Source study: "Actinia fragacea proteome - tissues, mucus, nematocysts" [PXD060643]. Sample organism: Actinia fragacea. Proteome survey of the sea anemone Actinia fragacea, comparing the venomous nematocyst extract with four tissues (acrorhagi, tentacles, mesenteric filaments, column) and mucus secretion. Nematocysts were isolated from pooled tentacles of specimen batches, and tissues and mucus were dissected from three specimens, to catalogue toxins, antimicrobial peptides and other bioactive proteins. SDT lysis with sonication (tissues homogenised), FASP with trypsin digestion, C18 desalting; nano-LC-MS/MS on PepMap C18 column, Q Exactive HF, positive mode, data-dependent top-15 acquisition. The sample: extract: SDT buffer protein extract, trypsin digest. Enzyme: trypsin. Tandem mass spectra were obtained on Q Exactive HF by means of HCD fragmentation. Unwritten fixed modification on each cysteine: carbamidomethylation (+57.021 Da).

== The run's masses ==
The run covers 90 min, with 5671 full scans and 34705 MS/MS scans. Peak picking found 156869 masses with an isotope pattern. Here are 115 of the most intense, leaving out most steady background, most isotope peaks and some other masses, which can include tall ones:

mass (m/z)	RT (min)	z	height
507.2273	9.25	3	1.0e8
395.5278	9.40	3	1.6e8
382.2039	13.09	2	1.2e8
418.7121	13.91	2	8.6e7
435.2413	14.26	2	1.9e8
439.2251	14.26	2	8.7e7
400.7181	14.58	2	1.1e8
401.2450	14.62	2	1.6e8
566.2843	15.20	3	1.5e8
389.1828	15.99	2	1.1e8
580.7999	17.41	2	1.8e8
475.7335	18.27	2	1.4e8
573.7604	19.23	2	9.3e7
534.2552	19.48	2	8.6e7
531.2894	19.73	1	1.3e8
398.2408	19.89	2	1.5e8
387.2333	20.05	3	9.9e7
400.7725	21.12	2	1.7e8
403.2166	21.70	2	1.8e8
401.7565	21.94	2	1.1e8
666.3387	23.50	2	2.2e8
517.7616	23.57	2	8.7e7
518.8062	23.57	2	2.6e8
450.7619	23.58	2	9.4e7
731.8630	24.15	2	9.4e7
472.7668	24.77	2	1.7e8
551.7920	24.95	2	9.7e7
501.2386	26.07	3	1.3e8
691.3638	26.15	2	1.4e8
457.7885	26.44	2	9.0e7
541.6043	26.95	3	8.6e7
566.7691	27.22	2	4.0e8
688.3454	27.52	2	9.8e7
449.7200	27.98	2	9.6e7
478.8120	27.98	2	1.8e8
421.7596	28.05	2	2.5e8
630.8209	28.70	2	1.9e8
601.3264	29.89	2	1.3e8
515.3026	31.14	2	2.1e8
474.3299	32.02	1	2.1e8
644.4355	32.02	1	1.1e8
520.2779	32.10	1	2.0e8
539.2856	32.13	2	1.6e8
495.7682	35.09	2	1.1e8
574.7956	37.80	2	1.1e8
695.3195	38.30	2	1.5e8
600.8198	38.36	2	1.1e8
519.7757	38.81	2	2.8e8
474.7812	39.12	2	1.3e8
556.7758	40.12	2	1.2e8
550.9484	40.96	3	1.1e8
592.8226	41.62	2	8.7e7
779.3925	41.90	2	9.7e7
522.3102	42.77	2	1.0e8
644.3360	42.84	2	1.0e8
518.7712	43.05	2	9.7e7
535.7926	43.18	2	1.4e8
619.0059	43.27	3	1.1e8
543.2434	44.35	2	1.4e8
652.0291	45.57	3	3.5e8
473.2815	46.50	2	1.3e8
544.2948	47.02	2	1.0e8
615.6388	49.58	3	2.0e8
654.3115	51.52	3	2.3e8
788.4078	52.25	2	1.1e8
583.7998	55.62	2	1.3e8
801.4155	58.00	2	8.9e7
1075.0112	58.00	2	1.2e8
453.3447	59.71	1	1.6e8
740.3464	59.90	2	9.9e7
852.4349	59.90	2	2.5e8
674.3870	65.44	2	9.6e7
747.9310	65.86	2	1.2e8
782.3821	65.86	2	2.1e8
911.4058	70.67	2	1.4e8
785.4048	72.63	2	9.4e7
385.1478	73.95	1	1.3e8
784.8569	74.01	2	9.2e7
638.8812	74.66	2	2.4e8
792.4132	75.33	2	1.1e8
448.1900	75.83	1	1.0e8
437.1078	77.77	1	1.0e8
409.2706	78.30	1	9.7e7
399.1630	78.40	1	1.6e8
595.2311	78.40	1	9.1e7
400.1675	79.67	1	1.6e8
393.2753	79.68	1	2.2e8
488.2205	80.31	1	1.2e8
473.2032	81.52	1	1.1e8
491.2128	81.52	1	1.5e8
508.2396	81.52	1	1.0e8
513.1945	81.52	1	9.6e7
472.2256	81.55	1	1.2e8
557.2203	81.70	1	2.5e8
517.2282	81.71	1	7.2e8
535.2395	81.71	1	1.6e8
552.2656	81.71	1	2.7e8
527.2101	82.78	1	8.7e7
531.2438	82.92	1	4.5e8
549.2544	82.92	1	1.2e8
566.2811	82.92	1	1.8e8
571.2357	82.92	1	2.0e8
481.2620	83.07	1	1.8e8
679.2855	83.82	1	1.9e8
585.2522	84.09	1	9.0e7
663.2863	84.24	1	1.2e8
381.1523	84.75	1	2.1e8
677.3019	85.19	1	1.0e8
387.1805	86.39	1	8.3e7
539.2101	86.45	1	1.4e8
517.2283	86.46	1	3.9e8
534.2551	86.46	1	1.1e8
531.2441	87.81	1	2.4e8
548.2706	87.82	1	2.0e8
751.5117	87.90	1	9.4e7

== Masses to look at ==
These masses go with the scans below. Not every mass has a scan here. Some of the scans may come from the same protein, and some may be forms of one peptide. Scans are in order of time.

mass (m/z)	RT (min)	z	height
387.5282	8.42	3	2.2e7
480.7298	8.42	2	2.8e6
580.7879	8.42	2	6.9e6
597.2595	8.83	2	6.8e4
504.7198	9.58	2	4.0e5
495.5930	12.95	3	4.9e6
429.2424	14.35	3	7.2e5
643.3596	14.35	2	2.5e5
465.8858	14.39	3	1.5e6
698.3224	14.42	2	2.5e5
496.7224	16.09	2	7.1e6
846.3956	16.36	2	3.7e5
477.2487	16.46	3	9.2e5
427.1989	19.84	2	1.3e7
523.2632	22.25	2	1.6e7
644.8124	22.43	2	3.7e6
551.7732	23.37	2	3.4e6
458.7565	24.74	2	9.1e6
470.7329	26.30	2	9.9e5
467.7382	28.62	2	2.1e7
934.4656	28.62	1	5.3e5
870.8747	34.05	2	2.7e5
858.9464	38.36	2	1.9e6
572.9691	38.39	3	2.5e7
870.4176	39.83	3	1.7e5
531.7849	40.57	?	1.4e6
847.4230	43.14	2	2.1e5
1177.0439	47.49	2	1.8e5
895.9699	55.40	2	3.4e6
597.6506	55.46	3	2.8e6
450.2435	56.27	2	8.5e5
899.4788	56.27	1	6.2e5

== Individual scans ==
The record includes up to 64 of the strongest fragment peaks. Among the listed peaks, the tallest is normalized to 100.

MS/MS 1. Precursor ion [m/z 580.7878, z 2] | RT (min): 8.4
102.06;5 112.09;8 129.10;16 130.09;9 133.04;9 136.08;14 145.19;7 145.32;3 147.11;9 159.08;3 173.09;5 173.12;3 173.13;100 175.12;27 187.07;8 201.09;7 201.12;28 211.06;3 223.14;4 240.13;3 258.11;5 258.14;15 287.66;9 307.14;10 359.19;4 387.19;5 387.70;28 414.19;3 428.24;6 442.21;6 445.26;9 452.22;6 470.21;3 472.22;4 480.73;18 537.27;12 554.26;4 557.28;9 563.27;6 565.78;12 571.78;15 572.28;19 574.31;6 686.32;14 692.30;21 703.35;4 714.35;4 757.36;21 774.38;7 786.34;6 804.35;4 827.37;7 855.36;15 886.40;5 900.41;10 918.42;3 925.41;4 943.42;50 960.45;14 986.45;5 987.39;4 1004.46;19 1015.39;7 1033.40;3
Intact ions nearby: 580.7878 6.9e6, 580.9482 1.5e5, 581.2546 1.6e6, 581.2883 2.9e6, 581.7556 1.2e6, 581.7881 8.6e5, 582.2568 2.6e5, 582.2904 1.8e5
Proposed sequence: SLGEAEENRR, very strong
Fragment annotation: 175.12 [y1], 445.26 [y3], 574.31 [y4], 703.35 [y5], 774.38 [y6], 387.70 [y6^2], 452.22 [y7^2], 960.45 [y8], 480.73 [y8^2], 537.27 [y9^2], 201.12 [b2], 258.14 [b3], 387.19 [b4], 986.45 [b9], 428.24 [y3-NH3], 557.28 [y4-NH3], 686.32 [y5-NH3], 757.36 [y6-NH3], 886.40 [y7-NH3], 943.42 [y8-NH3], 472.22 [y8-NH3^2], 240.13 [b3-H2O], 173.13 [a2], 359.19 [a4], 571.78 [p-H2O^2], 159.08 [GE-CO internal], 173.09 [EA-CO internal], 187.07 [GE internal], 201.09 [EA internal], 258.11 [GEA internal], 102.06 [imm. E], 112.09 [imm. R-NH3], 572.28 [p-H2O^2 iso1]

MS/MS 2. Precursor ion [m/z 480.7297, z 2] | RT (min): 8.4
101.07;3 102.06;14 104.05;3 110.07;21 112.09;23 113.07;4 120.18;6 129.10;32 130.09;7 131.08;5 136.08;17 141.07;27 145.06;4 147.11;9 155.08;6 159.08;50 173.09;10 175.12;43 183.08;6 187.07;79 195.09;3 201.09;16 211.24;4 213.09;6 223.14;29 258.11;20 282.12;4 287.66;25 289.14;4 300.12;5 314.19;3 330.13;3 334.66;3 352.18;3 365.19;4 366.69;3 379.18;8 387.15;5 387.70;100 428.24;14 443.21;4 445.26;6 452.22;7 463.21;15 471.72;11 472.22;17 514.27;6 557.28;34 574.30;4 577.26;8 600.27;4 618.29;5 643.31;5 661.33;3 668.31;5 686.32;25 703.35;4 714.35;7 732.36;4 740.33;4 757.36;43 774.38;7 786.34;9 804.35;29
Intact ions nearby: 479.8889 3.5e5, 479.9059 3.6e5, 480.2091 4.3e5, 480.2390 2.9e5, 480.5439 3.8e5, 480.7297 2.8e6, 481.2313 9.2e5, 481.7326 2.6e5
Compared with scan 1, the neutral mass is about 200.12 Da lighter. The two peak together, so the shorter may have broken off the longer in the ion source. Shared peaks include that scan's y1, y3, y4, y5, y6, y6^2 and y7^2. Moved by the same mass: scan 1's b4 to 187.07 (b2 here), b9 to 786.34 (b7 here).
Proposed sequence: GEAEENRR, very strong
Fragment annotation: 175.12 [y1], 445.26 [y3], 574.30 [y4], 287.66 [y4^2], 703.35 [y5], 352.18 [y5^2], 774.38 [y6], 387.70 [y6^2], 452.22 [y7^2], 187.07 [b2], 258.11 [b3], 387.15 [b4], 786.34 [b7], 314.19 [y2-NH3], 428.24 [y3-NH3], 557.28 [y4-NH3], 686.32 [y5-NH3], 757.36 [y6-NH3], 379.18 [y6-NH3^2], 443.21 [y7-H2O^2], 159.08 [a2], 471.72 [p-H2O^2], 472.22 [p-NH3^2], 173.09 [EA-CO internal], 183.08 [EA-H2O internal], 201.09 [EA internal], 330.13 [EAE internal], 102.06 [imm. E], 112.09 [imm. R-NH3]

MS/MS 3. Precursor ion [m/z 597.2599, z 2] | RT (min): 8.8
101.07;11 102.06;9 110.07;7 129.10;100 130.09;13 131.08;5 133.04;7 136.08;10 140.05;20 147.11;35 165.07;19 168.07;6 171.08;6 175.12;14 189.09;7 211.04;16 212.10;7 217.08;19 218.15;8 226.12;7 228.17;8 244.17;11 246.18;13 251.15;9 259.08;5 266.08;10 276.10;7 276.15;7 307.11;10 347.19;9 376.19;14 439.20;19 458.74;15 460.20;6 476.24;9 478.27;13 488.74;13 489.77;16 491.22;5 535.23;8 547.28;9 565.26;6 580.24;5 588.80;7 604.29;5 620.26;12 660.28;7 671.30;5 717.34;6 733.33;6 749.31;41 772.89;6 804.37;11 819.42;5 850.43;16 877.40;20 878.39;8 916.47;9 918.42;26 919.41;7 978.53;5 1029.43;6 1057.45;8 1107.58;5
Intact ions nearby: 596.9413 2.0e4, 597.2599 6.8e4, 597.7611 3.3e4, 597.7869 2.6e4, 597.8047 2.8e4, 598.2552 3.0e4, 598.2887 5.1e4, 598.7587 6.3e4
Proposed sequence: M(+15.99)QNAEQEAEK, very strong
Fragment annotation: 147.11 [y1], 276.15 [y2], 347.19 [y3], 476.24 [y4], 604.29 [y5], 733.33 [y6], 804.37 [y7], 918.42 [y8], 276.10 [b2], 129.10 [y1-H2O], 130.09 [y1-NH3], 212.10 [b2-CH4SO], 259.08 [b2-NH3], 565.26 [p-CH4SO^2], 101.07 [imm. Q], 102.06 [imm. E]

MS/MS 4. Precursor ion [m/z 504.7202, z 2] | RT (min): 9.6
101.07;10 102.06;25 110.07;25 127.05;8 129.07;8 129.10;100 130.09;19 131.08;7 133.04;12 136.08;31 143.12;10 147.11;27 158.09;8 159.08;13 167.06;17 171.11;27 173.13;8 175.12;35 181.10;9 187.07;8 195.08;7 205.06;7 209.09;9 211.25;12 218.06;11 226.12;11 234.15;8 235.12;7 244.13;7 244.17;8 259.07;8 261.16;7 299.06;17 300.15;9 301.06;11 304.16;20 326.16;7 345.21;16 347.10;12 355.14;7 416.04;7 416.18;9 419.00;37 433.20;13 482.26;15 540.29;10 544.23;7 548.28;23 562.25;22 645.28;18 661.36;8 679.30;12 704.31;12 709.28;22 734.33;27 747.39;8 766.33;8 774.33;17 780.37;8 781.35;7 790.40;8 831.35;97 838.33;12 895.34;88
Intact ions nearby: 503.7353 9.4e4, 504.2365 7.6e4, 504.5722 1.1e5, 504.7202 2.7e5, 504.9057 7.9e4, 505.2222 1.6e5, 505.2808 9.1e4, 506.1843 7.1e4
Proposed sequence: IGEM(+15.99)EEER, very strong
Fragment annotation: 175.12 [y1], 304.16 [y2], 433.20 [y3], 562.25 [y4], 709.28 [y5], 355.14 [y5^2], 838.33 [y6], 895.34 [y7], 171.11 [b2], 300.15 [b3], 158.09 [y1-NH3], 416.18 [y3-NH3], 544.23 [y4-H2O], 645.28 [y5-CH4SO], 774.33 [y6-CH4SO], 831.35 [y7-CH4SO], 143.12 [a2], 102.06 [imm. E]

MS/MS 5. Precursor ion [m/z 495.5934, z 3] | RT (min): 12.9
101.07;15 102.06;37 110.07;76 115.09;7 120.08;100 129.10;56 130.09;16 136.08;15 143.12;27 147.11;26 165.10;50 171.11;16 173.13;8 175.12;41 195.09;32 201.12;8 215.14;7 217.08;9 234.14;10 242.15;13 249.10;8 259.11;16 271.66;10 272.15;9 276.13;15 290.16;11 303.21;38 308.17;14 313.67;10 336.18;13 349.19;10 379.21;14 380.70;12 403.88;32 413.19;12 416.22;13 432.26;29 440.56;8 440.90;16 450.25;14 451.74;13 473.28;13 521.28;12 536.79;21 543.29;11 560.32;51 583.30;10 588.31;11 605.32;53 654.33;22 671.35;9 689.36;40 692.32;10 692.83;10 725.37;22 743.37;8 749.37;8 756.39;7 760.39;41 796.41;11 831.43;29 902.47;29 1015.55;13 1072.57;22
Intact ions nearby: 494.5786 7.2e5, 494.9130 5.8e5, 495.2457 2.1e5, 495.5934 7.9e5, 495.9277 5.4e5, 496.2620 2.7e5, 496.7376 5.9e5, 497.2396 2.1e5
Proposed sequence: FQHGLAAAEQEKR, very strong
Fragment annotation: 175.12 [y1], 303.21 [y2], 432.26 [y3], 560.32 [y4], 689.36 [y5], 760.39 [y6], 380.70 [y6^2], 831.43 [y7], 416.22 [y7^2], 902.47 [y8], 451.74 [y8^2], 1015.55 [y9], 1072.57 [y10], 536.79 [y10^2], 605.32 [y11^2], 403.88 [y11^3], 276.13 [b2], 413.19 [b3], 583.30 [b5], 654.33 [b6], 725.37 [b7], 796.41 [b8], 543.29 [y4-NH3], 271.66 [y4-H2O^2], 272.15 [y4-NH3^2], 671.35 [y5-H2O], 336.18 [y5-H2O^2], 743.37 [y6-NH3], 259.11 [b2-NH3], 143.12 [GL-CO internal], 171.11 [GL internal], 195.09 [HG internal], 242.15 [GLA internal], 308.17 [HGL internal], 379.21 [HGLA internal], 101.07 [imm. Q], 102.06 [imm. E], 110.07 [imm. H], 120.08 [imm. F]

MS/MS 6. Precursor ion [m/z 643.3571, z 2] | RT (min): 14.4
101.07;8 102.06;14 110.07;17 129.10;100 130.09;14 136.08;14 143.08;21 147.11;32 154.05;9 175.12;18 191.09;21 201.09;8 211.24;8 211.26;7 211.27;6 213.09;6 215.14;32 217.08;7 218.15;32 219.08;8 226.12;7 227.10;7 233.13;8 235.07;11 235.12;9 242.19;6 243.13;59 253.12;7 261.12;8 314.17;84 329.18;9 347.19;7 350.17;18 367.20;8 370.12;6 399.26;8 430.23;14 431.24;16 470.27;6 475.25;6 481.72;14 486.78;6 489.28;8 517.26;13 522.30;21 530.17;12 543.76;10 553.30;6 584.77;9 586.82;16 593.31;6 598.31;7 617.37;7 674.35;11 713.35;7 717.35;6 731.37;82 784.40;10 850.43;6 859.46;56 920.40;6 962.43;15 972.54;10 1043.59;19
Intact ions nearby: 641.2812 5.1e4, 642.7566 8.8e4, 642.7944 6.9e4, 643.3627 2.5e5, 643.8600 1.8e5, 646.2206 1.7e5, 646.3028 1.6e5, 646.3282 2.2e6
Proposed sequence: LEALKGAQQEAK, strong
Fragment annotation: 147.11 [y1], 218.15 [y2], 347.19 [y3], 475.25 [y4], 674.35 [y6], 731.37 [y7], 859.46 [y8], 430.23 [y8^2], 972.54 [y9], 486.78 [y9^2], 1043.59 [y10], 522.30 [y10^2], 586.82 [y11^2], 243.13 [b2], 314.17 [b3], 470.27 [b9^2], 129.10 [y1-H2O], 130.09 [y1-NH3], 329.18 [y3-H2O], 713.35 [y7-H2O], 215.14 [a2], 201.09 [EA internal], 242.19 [LK internal], 101.07 [imm. Q], 102.06 [imm. E]

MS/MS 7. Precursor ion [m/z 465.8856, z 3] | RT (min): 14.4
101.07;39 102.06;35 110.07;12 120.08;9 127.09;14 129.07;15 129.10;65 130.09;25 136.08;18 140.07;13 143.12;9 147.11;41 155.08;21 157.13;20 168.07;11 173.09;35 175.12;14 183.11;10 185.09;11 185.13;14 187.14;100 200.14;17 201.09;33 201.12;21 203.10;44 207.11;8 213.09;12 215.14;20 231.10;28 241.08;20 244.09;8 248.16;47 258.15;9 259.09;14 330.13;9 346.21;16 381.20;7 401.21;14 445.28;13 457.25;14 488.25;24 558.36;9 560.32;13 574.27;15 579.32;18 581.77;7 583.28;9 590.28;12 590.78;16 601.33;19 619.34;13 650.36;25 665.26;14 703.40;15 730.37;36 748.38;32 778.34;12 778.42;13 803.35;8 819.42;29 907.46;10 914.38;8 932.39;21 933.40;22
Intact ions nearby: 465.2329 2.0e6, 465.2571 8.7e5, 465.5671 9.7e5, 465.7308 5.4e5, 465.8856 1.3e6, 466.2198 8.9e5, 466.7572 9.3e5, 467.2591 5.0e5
Proposed sequence: TEEEEQAFREK, very strong
Fragment annotation: 147.11 [y1], 579.32 [y4], 650.36 [y5], 778.42 [y6], 907.46 [y7], 583.28 [y9^2], 231.10 [b2], 129.10 [y1-H2O], 130.09 [y1-NH3], 258.15 [y2-H2O], 381.20 [y6-NH3^2], 574.27 [y9-H2O^2], 213.09 [b2-H2O], 203.10 [a2], 101.07 [imm. Q], 102.06 [imm. E], 120.08 [imm. F]

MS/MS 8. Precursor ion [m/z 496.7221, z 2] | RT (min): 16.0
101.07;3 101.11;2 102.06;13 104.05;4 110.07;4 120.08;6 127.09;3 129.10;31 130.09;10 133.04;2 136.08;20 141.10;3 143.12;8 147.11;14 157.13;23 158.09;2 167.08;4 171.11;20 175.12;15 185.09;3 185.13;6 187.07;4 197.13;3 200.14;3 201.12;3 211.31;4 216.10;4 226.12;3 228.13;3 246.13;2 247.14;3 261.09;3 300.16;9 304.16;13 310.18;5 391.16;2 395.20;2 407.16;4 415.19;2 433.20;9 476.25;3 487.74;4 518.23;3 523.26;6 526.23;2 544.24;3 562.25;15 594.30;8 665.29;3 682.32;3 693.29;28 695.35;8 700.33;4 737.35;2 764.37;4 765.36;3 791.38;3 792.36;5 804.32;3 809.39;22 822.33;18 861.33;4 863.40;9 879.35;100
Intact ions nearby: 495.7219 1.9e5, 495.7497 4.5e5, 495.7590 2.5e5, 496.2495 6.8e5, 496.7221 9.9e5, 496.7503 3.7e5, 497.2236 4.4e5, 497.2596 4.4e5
Compared with scan 4, the neutral mass is about 16.00 Da lighter. Shared peaks include scan 4's b2, b3, y1, y2, y3 and y4. Shifted by that mass: scan 4's y5 to 693.29, y6 to 822.33, y7 to 879.35.
Proposed sequence: IGEMEEER, very strong
Fragment annotation: 175.12 [y1], 304.16 [y2], 433.20 [y3], 562.25 [y4], 693.29 [y5], 822.33 [y6], 879.35 [y7], 171.11 [b2], 300.16 [b3], 158.09 [y1-NH3], 415.19 [y3-H2O], 544.24 [y4-H2O], 804.32 [y6-H2O], 143.12 [a2], 187.07 [GE internal], 261.09 [EM internal], 102.06 [imm. E], 104.05 [imm. M]

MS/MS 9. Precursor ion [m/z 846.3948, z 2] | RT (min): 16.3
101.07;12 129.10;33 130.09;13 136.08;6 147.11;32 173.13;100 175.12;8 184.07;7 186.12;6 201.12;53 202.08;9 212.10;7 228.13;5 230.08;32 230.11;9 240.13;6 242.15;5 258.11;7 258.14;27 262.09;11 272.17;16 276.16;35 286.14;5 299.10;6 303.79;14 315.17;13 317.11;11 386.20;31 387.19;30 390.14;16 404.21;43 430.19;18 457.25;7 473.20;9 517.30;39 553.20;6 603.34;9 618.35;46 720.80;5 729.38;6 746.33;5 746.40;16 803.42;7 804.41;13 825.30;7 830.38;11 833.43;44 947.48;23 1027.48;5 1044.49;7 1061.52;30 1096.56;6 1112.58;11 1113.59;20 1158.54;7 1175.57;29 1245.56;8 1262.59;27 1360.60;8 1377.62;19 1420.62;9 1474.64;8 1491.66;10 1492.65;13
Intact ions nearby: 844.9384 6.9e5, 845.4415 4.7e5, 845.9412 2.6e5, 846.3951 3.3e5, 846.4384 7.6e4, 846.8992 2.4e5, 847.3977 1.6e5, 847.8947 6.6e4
Proposed sequence: SLNDSNNNSQTLQEK, very strong
Fragment annotation: 147.11 [y1], 276.16 [y2], 404.21 [y3], 517.30 [y4], 618.35 [y5], 746.40 [y6], 833.43 [y7], 947.48 [y8], 1061.52 [y9], 1175.57 [y10], 1262.59 [y11], 1377.62 [y12], 1491.66 [y13], 746.33 [y13^2], 201.12 [b2], 315.17 [b3], 430.19 [b4], 129.10 [y1-H2O], 130.09 [y1-NH3], 258.14 [y2-H2O], 386.20 [y3-H2O], 387.19 [y3-NH3], 729.38 [y6-NH3], 1044.49 [y9-NH3], 1158.54 [y10-NH3], 1245.56 [y11-NH3], 1360.60 [y12-NH3], 1474.64 [y13-NH3], 173.13 [a2], 184.07 [SN-H2O internal], 202.08 [SN internal], 212.10 [QT-H2O internal], 228.13 [LN internal], 230.08 [ND internal], 230.11 [QT internal], 242.15 [LQ internal], 258.11 [QE internal], 299.10 [NDS-H2O internal], 317.11 [NDS internal], 101.07 [imm. Q], 1492.65 [y13 iso1]

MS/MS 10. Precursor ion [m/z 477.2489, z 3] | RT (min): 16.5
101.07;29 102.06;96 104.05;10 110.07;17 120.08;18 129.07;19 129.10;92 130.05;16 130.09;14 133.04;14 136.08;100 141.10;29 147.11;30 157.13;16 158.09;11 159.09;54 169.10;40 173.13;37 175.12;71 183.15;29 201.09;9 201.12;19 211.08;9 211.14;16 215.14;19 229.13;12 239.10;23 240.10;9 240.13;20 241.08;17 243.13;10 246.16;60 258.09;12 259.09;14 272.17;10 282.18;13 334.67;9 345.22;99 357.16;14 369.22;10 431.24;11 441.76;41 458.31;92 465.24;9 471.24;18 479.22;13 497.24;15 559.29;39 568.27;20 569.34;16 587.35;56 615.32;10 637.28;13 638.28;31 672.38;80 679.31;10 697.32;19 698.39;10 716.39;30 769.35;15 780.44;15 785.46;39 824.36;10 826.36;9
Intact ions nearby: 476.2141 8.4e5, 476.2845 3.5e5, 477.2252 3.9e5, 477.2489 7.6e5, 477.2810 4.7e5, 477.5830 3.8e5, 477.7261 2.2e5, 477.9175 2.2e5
Proposed sequence: QQKEAEEELVAR, very strong
Fragment annotation: 175.12 [y1], 246.16 [y2], 345.22 [y3], 458.31 [y4], 587.35 [y5], 716.39 [y6], 158.09 [y1-NH3], 569.34 [y5-H2O], 698.39 [y6-H2O], 240.10 [b2-NH3], 497.24 [b4-NH3], 568.27 [b5-NH3], 826.36 [b7-NH3], 101.07 [a1], 229.13 [a2], 471.24 [p-H2O^3], 102.06 [imm. E]

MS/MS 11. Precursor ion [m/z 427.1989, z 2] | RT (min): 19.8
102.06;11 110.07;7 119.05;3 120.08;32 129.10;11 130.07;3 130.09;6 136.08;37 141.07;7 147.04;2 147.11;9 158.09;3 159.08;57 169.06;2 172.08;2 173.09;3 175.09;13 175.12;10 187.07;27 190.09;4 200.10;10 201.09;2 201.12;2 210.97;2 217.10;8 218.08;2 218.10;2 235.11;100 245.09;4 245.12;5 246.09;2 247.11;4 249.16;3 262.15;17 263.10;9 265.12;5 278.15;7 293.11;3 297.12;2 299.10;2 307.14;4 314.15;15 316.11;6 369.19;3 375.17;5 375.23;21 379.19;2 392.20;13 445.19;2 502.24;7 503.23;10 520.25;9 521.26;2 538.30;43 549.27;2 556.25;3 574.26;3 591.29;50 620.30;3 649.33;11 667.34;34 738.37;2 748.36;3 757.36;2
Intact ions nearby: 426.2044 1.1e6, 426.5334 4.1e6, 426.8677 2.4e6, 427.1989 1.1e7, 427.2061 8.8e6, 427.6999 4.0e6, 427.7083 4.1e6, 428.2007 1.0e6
Proposed sequence: DFAQNMK, very strong
Fragment annotation: 147.11 [y1], 278.15 [y2], 392.20 [y3], 520.25 [y4], 591.29 [y5], 738.37 [y6], 263.10 [b2], 129.10 [y1-H2O], 130.09 [y1-NH3], 375.17 [y3-NH3], 502.24 [y4-H2O], 503.23 [y4-NH3], 574.26 [y5-NH3], 245.09 [b2-H2O], 235.11 [a2], 314.15 [AQN internal], 445.19 [AQNM internal], 120.08 [imm. F]

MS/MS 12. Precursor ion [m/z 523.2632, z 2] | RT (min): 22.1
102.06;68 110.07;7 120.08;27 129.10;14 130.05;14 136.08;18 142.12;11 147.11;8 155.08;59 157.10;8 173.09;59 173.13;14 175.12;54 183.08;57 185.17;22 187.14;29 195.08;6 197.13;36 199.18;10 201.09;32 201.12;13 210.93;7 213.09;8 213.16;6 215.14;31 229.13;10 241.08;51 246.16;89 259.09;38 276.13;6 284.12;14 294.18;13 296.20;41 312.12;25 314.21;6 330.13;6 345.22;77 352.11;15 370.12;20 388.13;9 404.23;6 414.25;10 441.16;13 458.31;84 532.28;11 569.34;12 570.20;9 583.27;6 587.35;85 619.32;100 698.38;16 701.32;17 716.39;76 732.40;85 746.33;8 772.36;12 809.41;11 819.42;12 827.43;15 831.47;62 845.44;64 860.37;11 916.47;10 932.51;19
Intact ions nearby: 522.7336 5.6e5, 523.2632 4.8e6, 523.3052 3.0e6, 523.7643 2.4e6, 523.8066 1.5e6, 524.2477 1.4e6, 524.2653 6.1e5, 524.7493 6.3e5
Against scan 10, the neutral mass is about 384.21 Da lighter. The peaks in common include that scan's y1, y2, y3, y4, y5 and y6.
Proposed sequence: EAEEELVAR, very strong
Fragment annotation: 175.12 [y1], 246.16 [y2], 345.22 [y3], 458.31 [y4], 587.35 [y5], 294.18 [y5^2], 716.39 [y6], 845.44 [y7], 916.47 [y8], 201.09 [b2], 330.13 [b3], 229.13 [y2-NH3], 569.34 [y5-H2O], 698.38 [y6-H2O], 827.43 [y7-H2O], 183.08 [b2-H2O], 312.12 [b3-H2O], 441.16 [b4-H2O], 570.20 [b5-H2O], 102.06 [a1], 173.09 [a2], 185.17 [LV-CO internal], 213.16 [LV internal], 241.08 [EE-H2O internal], 259.09 [EE internal], 370.12 [EEE-H2O internal], 388.13 [EEE internal]

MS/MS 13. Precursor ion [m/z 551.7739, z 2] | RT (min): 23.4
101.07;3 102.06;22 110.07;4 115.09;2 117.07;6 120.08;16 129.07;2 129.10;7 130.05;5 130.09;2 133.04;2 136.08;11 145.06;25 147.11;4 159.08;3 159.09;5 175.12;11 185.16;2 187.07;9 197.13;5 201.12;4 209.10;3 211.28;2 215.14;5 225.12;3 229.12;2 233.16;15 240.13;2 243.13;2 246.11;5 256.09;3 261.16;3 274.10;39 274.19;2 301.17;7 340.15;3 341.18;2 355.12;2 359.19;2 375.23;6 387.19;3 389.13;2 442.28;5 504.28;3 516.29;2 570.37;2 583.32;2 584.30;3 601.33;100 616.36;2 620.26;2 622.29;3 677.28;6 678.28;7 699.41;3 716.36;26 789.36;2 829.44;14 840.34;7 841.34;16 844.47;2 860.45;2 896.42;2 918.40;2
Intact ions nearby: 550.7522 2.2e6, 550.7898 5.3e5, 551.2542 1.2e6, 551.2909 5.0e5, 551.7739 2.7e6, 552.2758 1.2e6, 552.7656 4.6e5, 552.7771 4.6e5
Proposed sequence: SGEIDPETVR, very strong
Fragment annotation: 175.12 [y1], 274.19 [y2], 375.23 [y3], 504.28 [y4], 601.33 [y5], 301.17 [y5^2], 716.36 [y6], 829.44 [y7], 145.06 [b2], 274.10 [b3], 387.19 [b4], 583.32 [y5-H2O], 584.30 [y5-NH3], 256.09 [b3-H2O], 117.07 [a2], 246.11 [a3], 359.19 [a4], 159.08 [GE-CO internal], 187.07 [GE internal], 201.12 [TV internal], 215.14 [EI-CO internal], 225.12 [EI-H2O internal], 229.12 [ID internal], 243.13 [EI internal], 102.06 [imm. E]

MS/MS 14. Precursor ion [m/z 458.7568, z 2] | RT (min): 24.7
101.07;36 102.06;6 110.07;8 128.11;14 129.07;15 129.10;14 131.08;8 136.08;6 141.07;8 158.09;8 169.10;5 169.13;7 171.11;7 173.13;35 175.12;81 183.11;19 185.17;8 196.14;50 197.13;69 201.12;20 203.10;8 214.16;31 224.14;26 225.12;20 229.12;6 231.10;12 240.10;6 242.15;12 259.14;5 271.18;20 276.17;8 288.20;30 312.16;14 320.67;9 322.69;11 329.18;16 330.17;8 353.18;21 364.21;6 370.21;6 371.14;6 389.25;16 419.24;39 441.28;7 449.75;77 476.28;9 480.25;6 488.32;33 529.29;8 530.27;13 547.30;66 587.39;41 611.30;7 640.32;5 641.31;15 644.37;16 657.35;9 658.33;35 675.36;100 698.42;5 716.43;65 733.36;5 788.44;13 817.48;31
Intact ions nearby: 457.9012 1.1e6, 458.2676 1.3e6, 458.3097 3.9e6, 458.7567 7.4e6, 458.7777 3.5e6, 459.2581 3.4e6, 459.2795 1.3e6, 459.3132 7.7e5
Proposed sequence: QLQQMLR, very strong
Fragment annotation: 175.12 [y1], 288.20 [y2], 419.24 [y3], 547.30 [y4], 675.36 [y5], 788.44 [y6], 242.15 [b2], 370.21 [b3], 158.09 [y1-NH3], 271.18 [y2-NH3], 529.29 [y4-H2O], 530.27 [y4-NH3], 658.33 [y5-NH3], 224.14 [b2-H2O], 225.12 [b2-NH3], 353.18 [b3-NH3], 480.25 [b4-H2O], 611.30 [b5-H2O], 101.07 [a1], 214.16 [a2], 449.75 [p-H2O^2]

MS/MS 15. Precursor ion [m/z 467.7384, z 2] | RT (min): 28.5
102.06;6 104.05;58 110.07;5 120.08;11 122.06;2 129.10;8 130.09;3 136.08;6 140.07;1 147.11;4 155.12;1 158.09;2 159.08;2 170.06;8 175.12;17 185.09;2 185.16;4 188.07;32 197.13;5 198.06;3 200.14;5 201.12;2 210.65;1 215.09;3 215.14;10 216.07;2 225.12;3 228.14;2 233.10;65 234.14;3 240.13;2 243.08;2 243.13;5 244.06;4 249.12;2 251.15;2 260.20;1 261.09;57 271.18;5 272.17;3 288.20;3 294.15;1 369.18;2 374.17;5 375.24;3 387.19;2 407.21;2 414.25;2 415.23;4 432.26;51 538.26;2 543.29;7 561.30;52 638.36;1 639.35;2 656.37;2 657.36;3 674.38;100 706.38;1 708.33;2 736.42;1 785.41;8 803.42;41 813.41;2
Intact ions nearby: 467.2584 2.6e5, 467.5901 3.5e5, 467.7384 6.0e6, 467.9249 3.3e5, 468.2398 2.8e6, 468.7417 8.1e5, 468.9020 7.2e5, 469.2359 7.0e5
Proposed sequence: MELEGSIR, very strong
Fragment annotation: 175.12 [y1], 288.20 [y2], 375.24 [y3], 432.26 [y4], 561.30 [y5], 674.38 [y6], 803.42 [y7], 261.09 [b2], 374.17 [b3], 158.09 [y1-NH3], 271.18 [y2-NH3], 414.25 [y4-H2O], 415.23 [y4-NH3], 543.29 [y5-H2O], 656.37 [y6-H2O], 657.36 [y6-NH3], 785.41 [y7-H2O], 243.08 [b2-H2O], 233.10 [a2], 201.12 [SI internal], 215.14 [EL-CO internal], 225.12 [EL-H2O internal], 243.13 [EL internal], 387.19 [LEGS internal], 102.06 [imm. E], 104.05 [imm. M]

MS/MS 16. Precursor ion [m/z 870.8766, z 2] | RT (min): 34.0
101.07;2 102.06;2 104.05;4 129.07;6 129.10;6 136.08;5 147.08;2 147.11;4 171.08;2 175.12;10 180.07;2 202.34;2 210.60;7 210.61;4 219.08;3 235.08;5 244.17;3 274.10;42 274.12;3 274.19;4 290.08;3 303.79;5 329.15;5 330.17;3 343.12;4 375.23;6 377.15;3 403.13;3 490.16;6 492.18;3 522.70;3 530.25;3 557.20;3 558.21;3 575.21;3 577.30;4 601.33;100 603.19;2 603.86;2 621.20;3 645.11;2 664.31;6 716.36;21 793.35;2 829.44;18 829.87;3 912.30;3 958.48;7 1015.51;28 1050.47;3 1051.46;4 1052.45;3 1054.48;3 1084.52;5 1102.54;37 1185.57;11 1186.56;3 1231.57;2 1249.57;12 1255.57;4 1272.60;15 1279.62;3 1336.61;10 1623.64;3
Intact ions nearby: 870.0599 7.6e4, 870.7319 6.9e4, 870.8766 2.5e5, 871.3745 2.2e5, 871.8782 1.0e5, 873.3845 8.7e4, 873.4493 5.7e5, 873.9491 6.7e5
Compared with scan 13, this peptide measures about 638.21 Da heavier. Recurring here: that scan's y1, y2, y3, y5, y6 and y7. Shifted by that mass: scan 13's b3 to 912.30 (b9 here).
Proposed sequence: TGDMSM(+15.99)SGEIDPETVR, very strong
Fragment annotation: 175.12 [y1], 274.19 [y2], 375.23 [y3], 601.33 [y5], 716.36 [y6], 829.44 [y7], 958.48 [y8], 1015.51 [y9], 1102.54 [y10], 1249.57 [y11], 1336.61 [y12], 274.10 [b3], 492.18 [b5], 912.30 [b9], 1084.52 [y10-H2O], 1185.57 [y11-CH4SO], 1231.57 [y11-H2O], 1272.60 [y12-CH4SO], 575.21 [b6-CH4SO], 621.20 [b6-H2O], 219.08 [MS internal], 235.08 [SM(+15.99) internal], 330.17 [ETV internal], 102.06 [imm. E], 104.05 [imm. M]

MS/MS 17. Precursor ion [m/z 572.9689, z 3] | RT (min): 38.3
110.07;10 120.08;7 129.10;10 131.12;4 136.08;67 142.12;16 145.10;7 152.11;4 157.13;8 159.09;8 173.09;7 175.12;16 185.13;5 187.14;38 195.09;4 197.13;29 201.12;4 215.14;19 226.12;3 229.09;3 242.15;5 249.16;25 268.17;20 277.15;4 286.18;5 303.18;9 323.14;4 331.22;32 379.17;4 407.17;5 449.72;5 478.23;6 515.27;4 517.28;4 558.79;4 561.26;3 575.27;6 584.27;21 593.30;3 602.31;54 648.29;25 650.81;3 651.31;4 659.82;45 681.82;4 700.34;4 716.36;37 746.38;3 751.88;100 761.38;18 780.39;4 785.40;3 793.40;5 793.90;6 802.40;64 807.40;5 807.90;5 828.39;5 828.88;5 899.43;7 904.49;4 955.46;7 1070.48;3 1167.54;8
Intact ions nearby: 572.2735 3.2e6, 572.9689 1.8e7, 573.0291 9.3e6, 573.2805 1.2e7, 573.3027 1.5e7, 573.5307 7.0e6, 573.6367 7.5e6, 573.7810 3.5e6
Proposed sequence: ITALDSSLAQAEADRR, very strong
Fragment annotation: 175.12 [y1], 331.22 [y2], 517.28 [y4], 515.27 [y9^2], 558.79 [y10^2], 602.31 [y11^2], 659.82 [y12^2], 716.36 [y13^2], 751.88 [y14^2], 802.40 [y15^2], 215.14 [b2], 286.18 [b3], 700.34 [y6-NH3], 828.39 [y7-NH3], 899.43 [y8-NH3], 593.30 [y11-H2O^2], 650.81 [y12-H2O^2], 651.31 [y12-NH3^2], 793.40 [y15-H2O^2], 793.90 [y15-NH3^2], 197.13 [b2-H2O], 268.17 [b3-H2O], 187.14 [a2], 145.10 [TA-CO internal], 157.13 [AL-CO internal], 173.09 [TA internal], 185.13 [AL internal], 201.12 [SL internal]
Looks chimeric with: YLNNKFDLNPDGHLSEEQR, charge 4, m/z 573.03; its peaks: 277.15 [b2], 303.18 [y2], 561.26 [y4], 648.29 [y5], 761.38 [y6], 955.46 [y8], 1070.48 [y9], 1167.54 [y10]

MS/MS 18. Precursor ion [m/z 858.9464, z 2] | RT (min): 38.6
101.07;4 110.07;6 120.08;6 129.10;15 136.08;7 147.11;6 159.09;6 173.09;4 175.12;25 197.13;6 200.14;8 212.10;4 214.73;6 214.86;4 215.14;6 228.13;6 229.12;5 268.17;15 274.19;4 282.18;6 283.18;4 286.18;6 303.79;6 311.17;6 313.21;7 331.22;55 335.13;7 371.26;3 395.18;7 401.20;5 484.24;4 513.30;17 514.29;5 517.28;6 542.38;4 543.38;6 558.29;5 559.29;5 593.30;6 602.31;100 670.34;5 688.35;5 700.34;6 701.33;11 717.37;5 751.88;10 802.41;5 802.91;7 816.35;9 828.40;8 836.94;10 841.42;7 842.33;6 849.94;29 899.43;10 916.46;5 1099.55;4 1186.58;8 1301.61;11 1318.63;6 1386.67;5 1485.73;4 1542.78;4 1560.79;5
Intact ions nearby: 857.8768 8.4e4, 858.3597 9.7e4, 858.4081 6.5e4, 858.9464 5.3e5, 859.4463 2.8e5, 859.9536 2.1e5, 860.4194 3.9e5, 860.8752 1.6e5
Same neutral mass as scan 17, at another charge and at about the same time. Recurring here: that scan's b2, b3, y1, y2, y4, y11^2, y14^2 and y15^2.
Proposed sequence: ITALDSSLAQAEADRR, very strong
Fragment annotation: 175.12 [y1], 331.22 [y2], 517.28 [y4], 717.37 [y6], 916.46 [y8], 602.31 [y11^2], 1318.63 [y12], 751.88 [y14^2], 802.41 [y15^2], 215.14 [b2], 286.18 [b3], 514.29 [b5], 688.35 [b7], 1386.67 [b14], 1542.78 [b15], 313.21 [y2-H2O], 700.34 [y6-NH3], 828.40 [y7-NH3], 899.43 [y8-NH3], 1099.55 [y10-NH3], 1186.58 [y11-NH3], 593.30 [y11-H2O^2], 1301.61 [y12-NH3], 1485.73 [y14-NH3], 197.13 [b2-H2O], 268.17 [b3-H2O], 670.34 [b7-H2O], 849.94 [p-H2O^2], 173.09 [TA internal], 229.12 [LD internal], 401.20 [TALD internal], 101.07 [imm. Q], 802.91 [y15^2 iso1]

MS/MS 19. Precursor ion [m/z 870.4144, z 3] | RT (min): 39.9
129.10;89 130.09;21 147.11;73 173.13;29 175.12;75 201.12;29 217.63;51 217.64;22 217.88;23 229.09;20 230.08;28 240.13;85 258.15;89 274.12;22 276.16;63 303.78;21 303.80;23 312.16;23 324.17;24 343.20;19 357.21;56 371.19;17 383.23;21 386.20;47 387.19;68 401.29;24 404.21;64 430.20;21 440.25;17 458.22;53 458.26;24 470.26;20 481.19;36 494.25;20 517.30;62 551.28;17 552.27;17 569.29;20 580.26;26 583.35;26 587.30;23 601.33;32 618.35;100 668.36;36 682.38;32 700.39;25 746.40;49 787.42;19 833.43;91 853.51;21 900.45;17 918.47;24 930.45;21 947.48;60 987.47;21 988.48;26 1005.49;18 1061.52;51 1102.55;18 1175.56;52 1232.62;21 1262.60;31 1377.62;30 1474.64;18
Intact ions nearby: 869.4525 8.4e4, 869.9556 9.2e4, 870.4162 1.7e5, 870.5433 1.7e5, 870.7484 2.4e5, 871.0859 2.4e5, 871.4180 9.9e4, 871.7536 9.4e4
Compared with scan 9, the neutral mass is about 917.45 Da heavier. The peaks in common include that scan's y5, y6, y7, y8, y9, y10, y11 and y12. Shifted by that mass: scan 9's b3 to 1232.62 (b11 here).
Proposed sequence: EKVTELSMSLNDSNNNSQTLQEK, strong
Fragment annotation: 147.11 [y1], 276.16 [y2], 404.21 [y3], 517.30 [y4], 618.35 [y5], 746.40 [y6], 833.43 [y7], 947.48 [y8], 1061.52 [y9], 1175.56 [y10], 1262.60 [y11], 1377.62 [y12], 258.15 [b2], 357.21 [b3], 458.26 [b4], 587.30 [b5], 700.39 [b6], 787.42 [b7], 918.47 [b8], 1005.49 [b9], 1232.62 [b11], 129.10 [y1-H2O], 130.09 [y1-NH3], 386.20 [y3-H2O], 387.19 [y3-NH3], 930.45 [y8-NH3], 1474.64 [y13-NH3], 240.13 [b2-H2O], 440.25 [b4-H2O], 569.29 [b5-H2O], 682.38 [b6-H2O], 900.45 [b8-H2O], 987.47 [b9-H2O], 494.25 [b9-H2O^2], 551.28 [b10-NH3^2], 173.13 [VT-CO internal], 201.12 [VT internal], 229.09 [NN internal], 230.08 [ND internal], 343.20 [QTL internal], 371.19 [LQE internal], 430.20 [SLND internal], 988.48 [b9-H2O iso1]

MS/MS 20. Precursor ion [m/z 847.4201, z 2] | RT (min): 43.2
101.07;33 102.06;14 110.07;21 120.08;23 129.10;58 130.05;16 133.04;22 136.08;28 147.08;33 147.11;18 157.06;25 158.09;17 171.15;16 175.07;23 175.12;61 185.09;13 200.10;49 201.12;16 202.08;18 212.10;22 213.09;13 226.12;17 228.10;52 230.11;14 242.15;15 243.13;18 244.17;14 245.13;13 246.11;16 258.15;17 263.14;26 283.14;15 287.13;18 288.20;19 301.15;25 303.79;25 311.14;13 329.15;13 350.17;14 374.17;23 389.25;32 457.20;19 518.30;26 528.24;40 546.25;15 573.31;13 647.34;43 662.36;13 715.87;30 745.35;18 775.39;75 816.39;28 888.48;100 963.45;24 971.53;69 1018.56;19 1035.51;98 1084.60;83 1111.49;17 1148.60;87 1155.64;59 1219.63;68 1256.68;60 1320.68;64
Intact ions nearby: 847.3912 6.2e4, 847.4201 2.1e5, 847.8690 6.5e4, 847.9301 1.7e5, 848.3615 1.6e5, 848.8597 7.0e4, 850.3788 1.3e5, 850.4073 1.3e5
Proposed sequence: SSAQTALM(+15.99)LQEETIR, strong
Fragment annotation: 175.12 [y1], 288.20 [y2], 389.25 [y3], 518.30 [y4], 647.34 [y5], 775.39 [y6], 888.48 [y7], 1035.51 [y8], 1148.60 [y9], 1219.63 [y10], 1320.68 [y11], 175.07 [b2], 246.11 [b3], 374.17 [b4], 546.25 [b6], 158.09 [y1-NH3], 1084.60 [y9-CH4SO], 1155.64 [y10-CH4SO], 1256.68 [y11-CH4SO], 715.87 [y12-H2O^2], 157.06 [b2-H2O], 228.10 [b3-H2O], 457.20 [b5-H2O], 528.24 [b6-H2O], 147.08 [a2], 200.10 [AQ internal], 212.10 [QT-H2O internal], 230.11 [QT internal], 242.15 [LQ internal], 283.14 [AQT-H2O internal], 287.13 [SAQ internal], 301.15 [AQT internal], 101.07 [imm. Q], 102.06 [imm. E]

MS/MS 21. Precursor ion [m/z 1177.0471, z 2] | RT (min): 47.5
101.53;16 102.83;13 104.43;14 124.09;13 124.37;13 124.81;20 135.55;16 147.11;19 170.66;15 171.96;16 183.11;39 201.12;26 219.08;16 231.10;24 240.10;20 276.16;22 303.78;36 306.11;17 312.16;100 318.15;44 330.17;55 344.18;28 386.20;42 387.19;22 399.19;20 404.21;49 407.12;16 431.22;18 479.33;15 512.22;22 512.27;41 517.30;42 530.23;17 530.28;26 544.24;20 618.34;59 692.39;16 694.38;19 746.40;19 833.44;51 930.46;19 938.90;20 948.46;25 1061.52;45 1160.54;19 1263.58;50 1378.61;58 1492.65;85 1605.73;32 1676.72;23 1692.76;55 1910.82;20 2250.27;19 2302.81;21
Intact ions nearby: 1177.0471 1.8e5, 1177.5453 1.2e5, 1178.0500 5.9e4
Against scan 19, this peptide measures about 256.14 Da lighter. The peaks in common include scan 19's y1, y2, y3, y4, y5, y6, y7 and y9.
Proposed sequence: VTELSMSLNDSN(+0.98)NNSQTLQEK, moderate; alternatively VTELSMSLNDSNNN(+0.98)SQTLQEK, very weak
Fragment annotation (top candidate): 147.11 [y1], 276.16 [y2], 404.21 [y3], 517.30 [y4], 618.34 [y5], 746.40 [y6], 833.44 [y7], 1061.52 [y9], 1263.58 [y11], 1378.61 [y12], 1492.65 [y13], 1605.73 [y14], 1692.76 [y15], 1910.82 [y17], 201.12 [b2], 330.17 [b3], 530.28 [b5], 386.20 [y3-H2O], 387.19 [y3-NH3], 930.46 [y8-NH3], 183.11 [b2-H2O], 312.16 [b3-H2O], 512.27 [b5-H2O], 219.08 [SM internal], 231.10 [TE internal], 306.11 [SMS internal], 344.18 [TEL internal], 431.22 [TELS internal]

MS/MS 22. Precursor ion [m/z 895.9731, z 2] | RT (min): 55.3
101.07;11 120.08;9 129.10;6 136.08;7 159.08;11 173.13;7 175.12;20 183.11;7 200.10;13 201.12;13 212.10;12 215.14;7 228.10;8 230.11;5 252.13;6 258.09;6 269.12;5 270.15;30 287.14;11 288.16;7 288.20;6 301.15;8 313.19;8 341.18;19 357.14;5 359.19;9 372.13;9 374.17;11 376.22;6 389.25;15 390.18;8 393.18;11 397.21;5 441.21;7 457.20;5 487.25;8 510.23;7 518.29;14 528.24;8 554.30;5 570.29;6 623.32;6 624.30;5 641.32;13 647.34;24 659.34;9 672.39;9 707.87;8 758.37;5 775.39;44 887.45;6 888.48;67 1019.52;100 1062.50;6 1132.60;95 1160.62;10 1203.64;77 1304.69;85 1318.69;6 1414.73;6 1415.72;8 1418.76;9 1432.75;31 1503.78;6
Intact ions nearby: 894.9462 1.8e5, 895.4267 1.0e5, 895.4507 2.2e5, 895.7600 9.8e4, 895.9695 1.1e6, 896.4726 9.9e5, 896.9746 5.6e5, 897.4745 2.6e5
Against scan 20, the neutral mass is about 97.11 Da heavier. Recurring here: that scan's y1, y2, y3, y4, y5, y6 and y7. Moved by the same mass: that scan's y8 to 1132.60 (y9 here).
Proposed sequence: LSSAQTALMLQEETIR, very strong
Fragment annotation: 175.12 [y1], 288.20 [y2], 389.25 [y3], 518.29 [y4], 647.34 [y5], 775.39 [y6], 888.48 [y7], 1019.52 [y8], 1132.60 [y9], 1203.64 [y10], 1304.69 [y11], 1432.75 [y12], 1503.78 [y13], 201.12 [b2], 288.16 [b3], 359.19 [b4], 487.25 [b5], 659.34 [b7], 758.37 [y6-NH3], 1414.73 [y12-H2O], 1415.72 [y12-NH3], 707.87 [y12-H2O^2], 183.11 [b2-H2O], 270.15 [b3-H2O], 341.18 [b4-H2O], 570.29 [b6-H2O], 641.32 [b7-H2O], 173.13 [a2], 887.45 [p-NH3^2], 159.08 [SA internal], 200.10 [AQ internal], 212.10 [QT-H2O internal], 215.14 [TI internal], 230.11 [QT internal], 269.12 [SAQ-H2O internal], 287.14 [SAQ internal], 301.15 [AQT internal], 374.17 [SSAQ internal], 101.07 [imm. Q]

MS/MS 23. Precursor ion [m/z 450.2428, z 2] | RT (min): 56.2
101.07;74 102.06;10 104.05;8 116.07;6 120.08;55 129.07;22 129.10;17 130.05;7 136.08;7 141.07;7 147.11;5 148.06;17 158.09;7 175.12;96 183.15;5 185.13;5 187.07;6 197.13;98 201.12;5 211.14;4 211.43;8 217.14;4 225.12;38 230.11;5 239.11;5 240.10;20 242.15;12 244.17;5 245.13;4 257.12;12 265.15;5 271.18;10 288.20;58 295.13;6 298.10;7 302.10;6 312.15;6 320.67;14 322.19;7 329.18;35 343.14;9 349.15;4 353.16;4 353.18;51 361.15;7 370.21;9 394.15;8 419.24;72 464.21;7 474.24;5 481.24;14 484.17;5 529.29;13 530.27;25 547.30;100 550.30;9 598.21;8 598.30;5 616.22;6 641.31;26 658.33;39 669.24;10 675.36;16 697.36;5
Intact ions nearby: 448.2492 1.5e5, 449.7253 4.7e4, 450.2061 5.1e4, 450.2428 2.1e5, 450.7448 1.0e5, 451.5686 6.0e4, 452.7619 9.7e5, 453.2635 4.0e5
Against scan 14, the neutral mass is about 17.03 Da lighter. The peaks in common include that scan's y1, y2, y3, y4 and y5. Moved by the same mass: scan 14's b2 to 225.12, b3 to 353.18.
Proposed sequence: (-17.03)-QLQQMLR, very strong
Fragment annotation: 175.12 [y1], 288.20 [y2], 419.24 [y3], 547.30 [y4], 675.36 [y5], 225.12 [b2], 353.18 [b3], 481.24 [b4], 158.09 [y1-NH3], 271.18 [y2-NH3], 529.29 [y4-H2O], 530.27 [y4-NH3], 658.33 [y5-NH3], 464.21 [b4-NH3], 197.13 [a2], 217.14 [ML-CO internal], 242.15 [LQ internal], 245.13 [ML internal], 257.12 [QQ internal], 370.21 [LQQ internal], 101.07 [imm. Q], 104.05 [imm. M]

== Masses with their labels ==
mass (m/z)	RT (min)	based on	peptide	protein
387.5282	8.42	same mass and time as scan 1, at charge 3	SLGEAEENRR	Rootletin-like isoform X2 (A0A6P8HLA1)
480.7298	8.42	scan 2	GEAEENRR	Rootletin-like isoform X2 (A0A6P8HLA1)
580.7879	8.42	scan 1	SLGEAEENRR	Rootletin-like isoform X2 (A0A6P8HLA1)
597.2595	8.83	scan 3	M(+15.99)QNAEQEAEK	Rootletin-like isoform X2 (A0A6P8HLA1)
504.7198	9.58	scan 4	IGEM(+15.99)EEER	Rootletin-like isoform X2 (A0A6P8HLA1)
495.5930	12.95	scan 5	FQHGLAAAEQEKR	Rootletin-like isoform X2 (A0A6P8HLA1)
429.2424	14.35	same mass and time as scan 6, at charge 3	LEALKGAQQEAK	Rootletin-like isoform X2 (A0A6P8HLA1)
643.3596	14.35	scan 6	LEALKGAQQEAK	Rootletin-like isoform X2 (A0A6P8HLA1)
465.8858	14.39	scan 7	TEEEEQAFREK	Rootletin-like isoform X2 (A0A6P8HLA1)
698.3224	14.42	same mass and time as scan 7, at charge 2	TEEEEQAFREK	Rootletin-like isoform X2 (A0A6P8HLA1)
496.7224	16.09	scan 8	IGEMEEER	Rootletin-like isoform X2 (A0A6P8HLA1)
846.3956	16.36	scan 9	SLNDSNNNSQTLQEK	Rootletin-like isoform X2 (A0A6P8HLA1)
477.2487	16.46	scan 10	QQKEAEEELVAR	Rootletin-like isoform X2 (A0A6P8HLA1)
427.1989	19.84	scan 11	DFAQNMK	Rootletin-like isoform X2 (A0A6P8HLA1)
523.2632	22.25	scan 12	EAEEELVAR	Rootletin-like isoform X2 (A0A6P8HLA1)
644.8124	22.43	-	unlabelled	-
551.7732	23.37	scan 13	SGEIDPETVR	Rootletin-like isoform X2 (A0A6P8HLA1)
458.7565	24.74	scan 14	QLQQMLR	Rootletin-like isoform X2 (A0A6P8HLA1)
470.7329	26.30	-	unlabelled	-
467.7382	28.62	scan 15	MELEGSIR	Rootletin-like isoform X2 (A0A6P8HLA1)
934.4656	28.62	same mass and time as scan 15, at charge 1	MELEGSIR	Rootletin-like isoform X2 (A0A6P8HLA1)
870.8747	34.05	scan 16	TGDMSM(+15.99)SGEIDPETVR	Rootletin-like isoform X2 (A0A6P8HLA1)
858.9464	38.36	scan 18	ITALDSSLAQAEADRR	Rootletin-like isoform X2 (A0A6P8HLA1)
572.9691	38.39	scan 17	ITALDSSLAQAEADRR	Rootletin-like isoform X2 (A0A6P8HLA1)
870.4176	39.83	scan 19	EKVTELSMSLNDSNNNSQTLQEK	Rootletin-like isoform X2 (A0A6P8HLA1)
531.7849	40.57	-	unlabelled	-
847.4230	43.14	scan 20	SSAQTALM(+15.99)LQEETIR	Rootletin-like isoform X2 (A0A6P8HLA1)
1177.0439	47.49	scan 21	VTELSMSLNDSN(+0.98)NNSQTLQEK (site uncertain)	Rootletin-like isoform X2 (A0A6P8HLA1)
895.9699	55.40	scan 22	LSSAQTALMLQEETIR	Rootletin-like isoform X2 (A0A6P8HLA1)
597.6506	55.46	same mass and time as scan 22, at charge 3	LSSAQTALMLQEETIR	Rootletin-like isoform X2 (A0A6P8HLA1)
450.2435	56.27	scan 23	(-17.03)-QLQQMLR	Rootletin-like isoform X2 (A0A6P8HLA1)
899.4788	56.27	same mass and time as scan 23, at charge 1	(-17.03)-QLQQMLR	Rootletin-like isoform X2 (A0A6P8HLA1)

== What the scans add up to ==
- Scans 1, 2, 3, 4, 5, 6, 7, 8, 9, 10, 11, 12, 13, 14, 15, 16, 17, 18, 19, 20, 21, 22 and 23: 20 peptides of Rootletin-like isoform X2 (LOC116290534, A0A6P8HLA1, Actinia tenebrosa). These scans cover residues 1535-1550, 1555-1561, 1581-1588, 1601-1610, 1616-1631, 1644-1659, 1712-1721, 1759-1790, 1812-1823, 1848-1874 and 1892-1904 of its 2150 residues.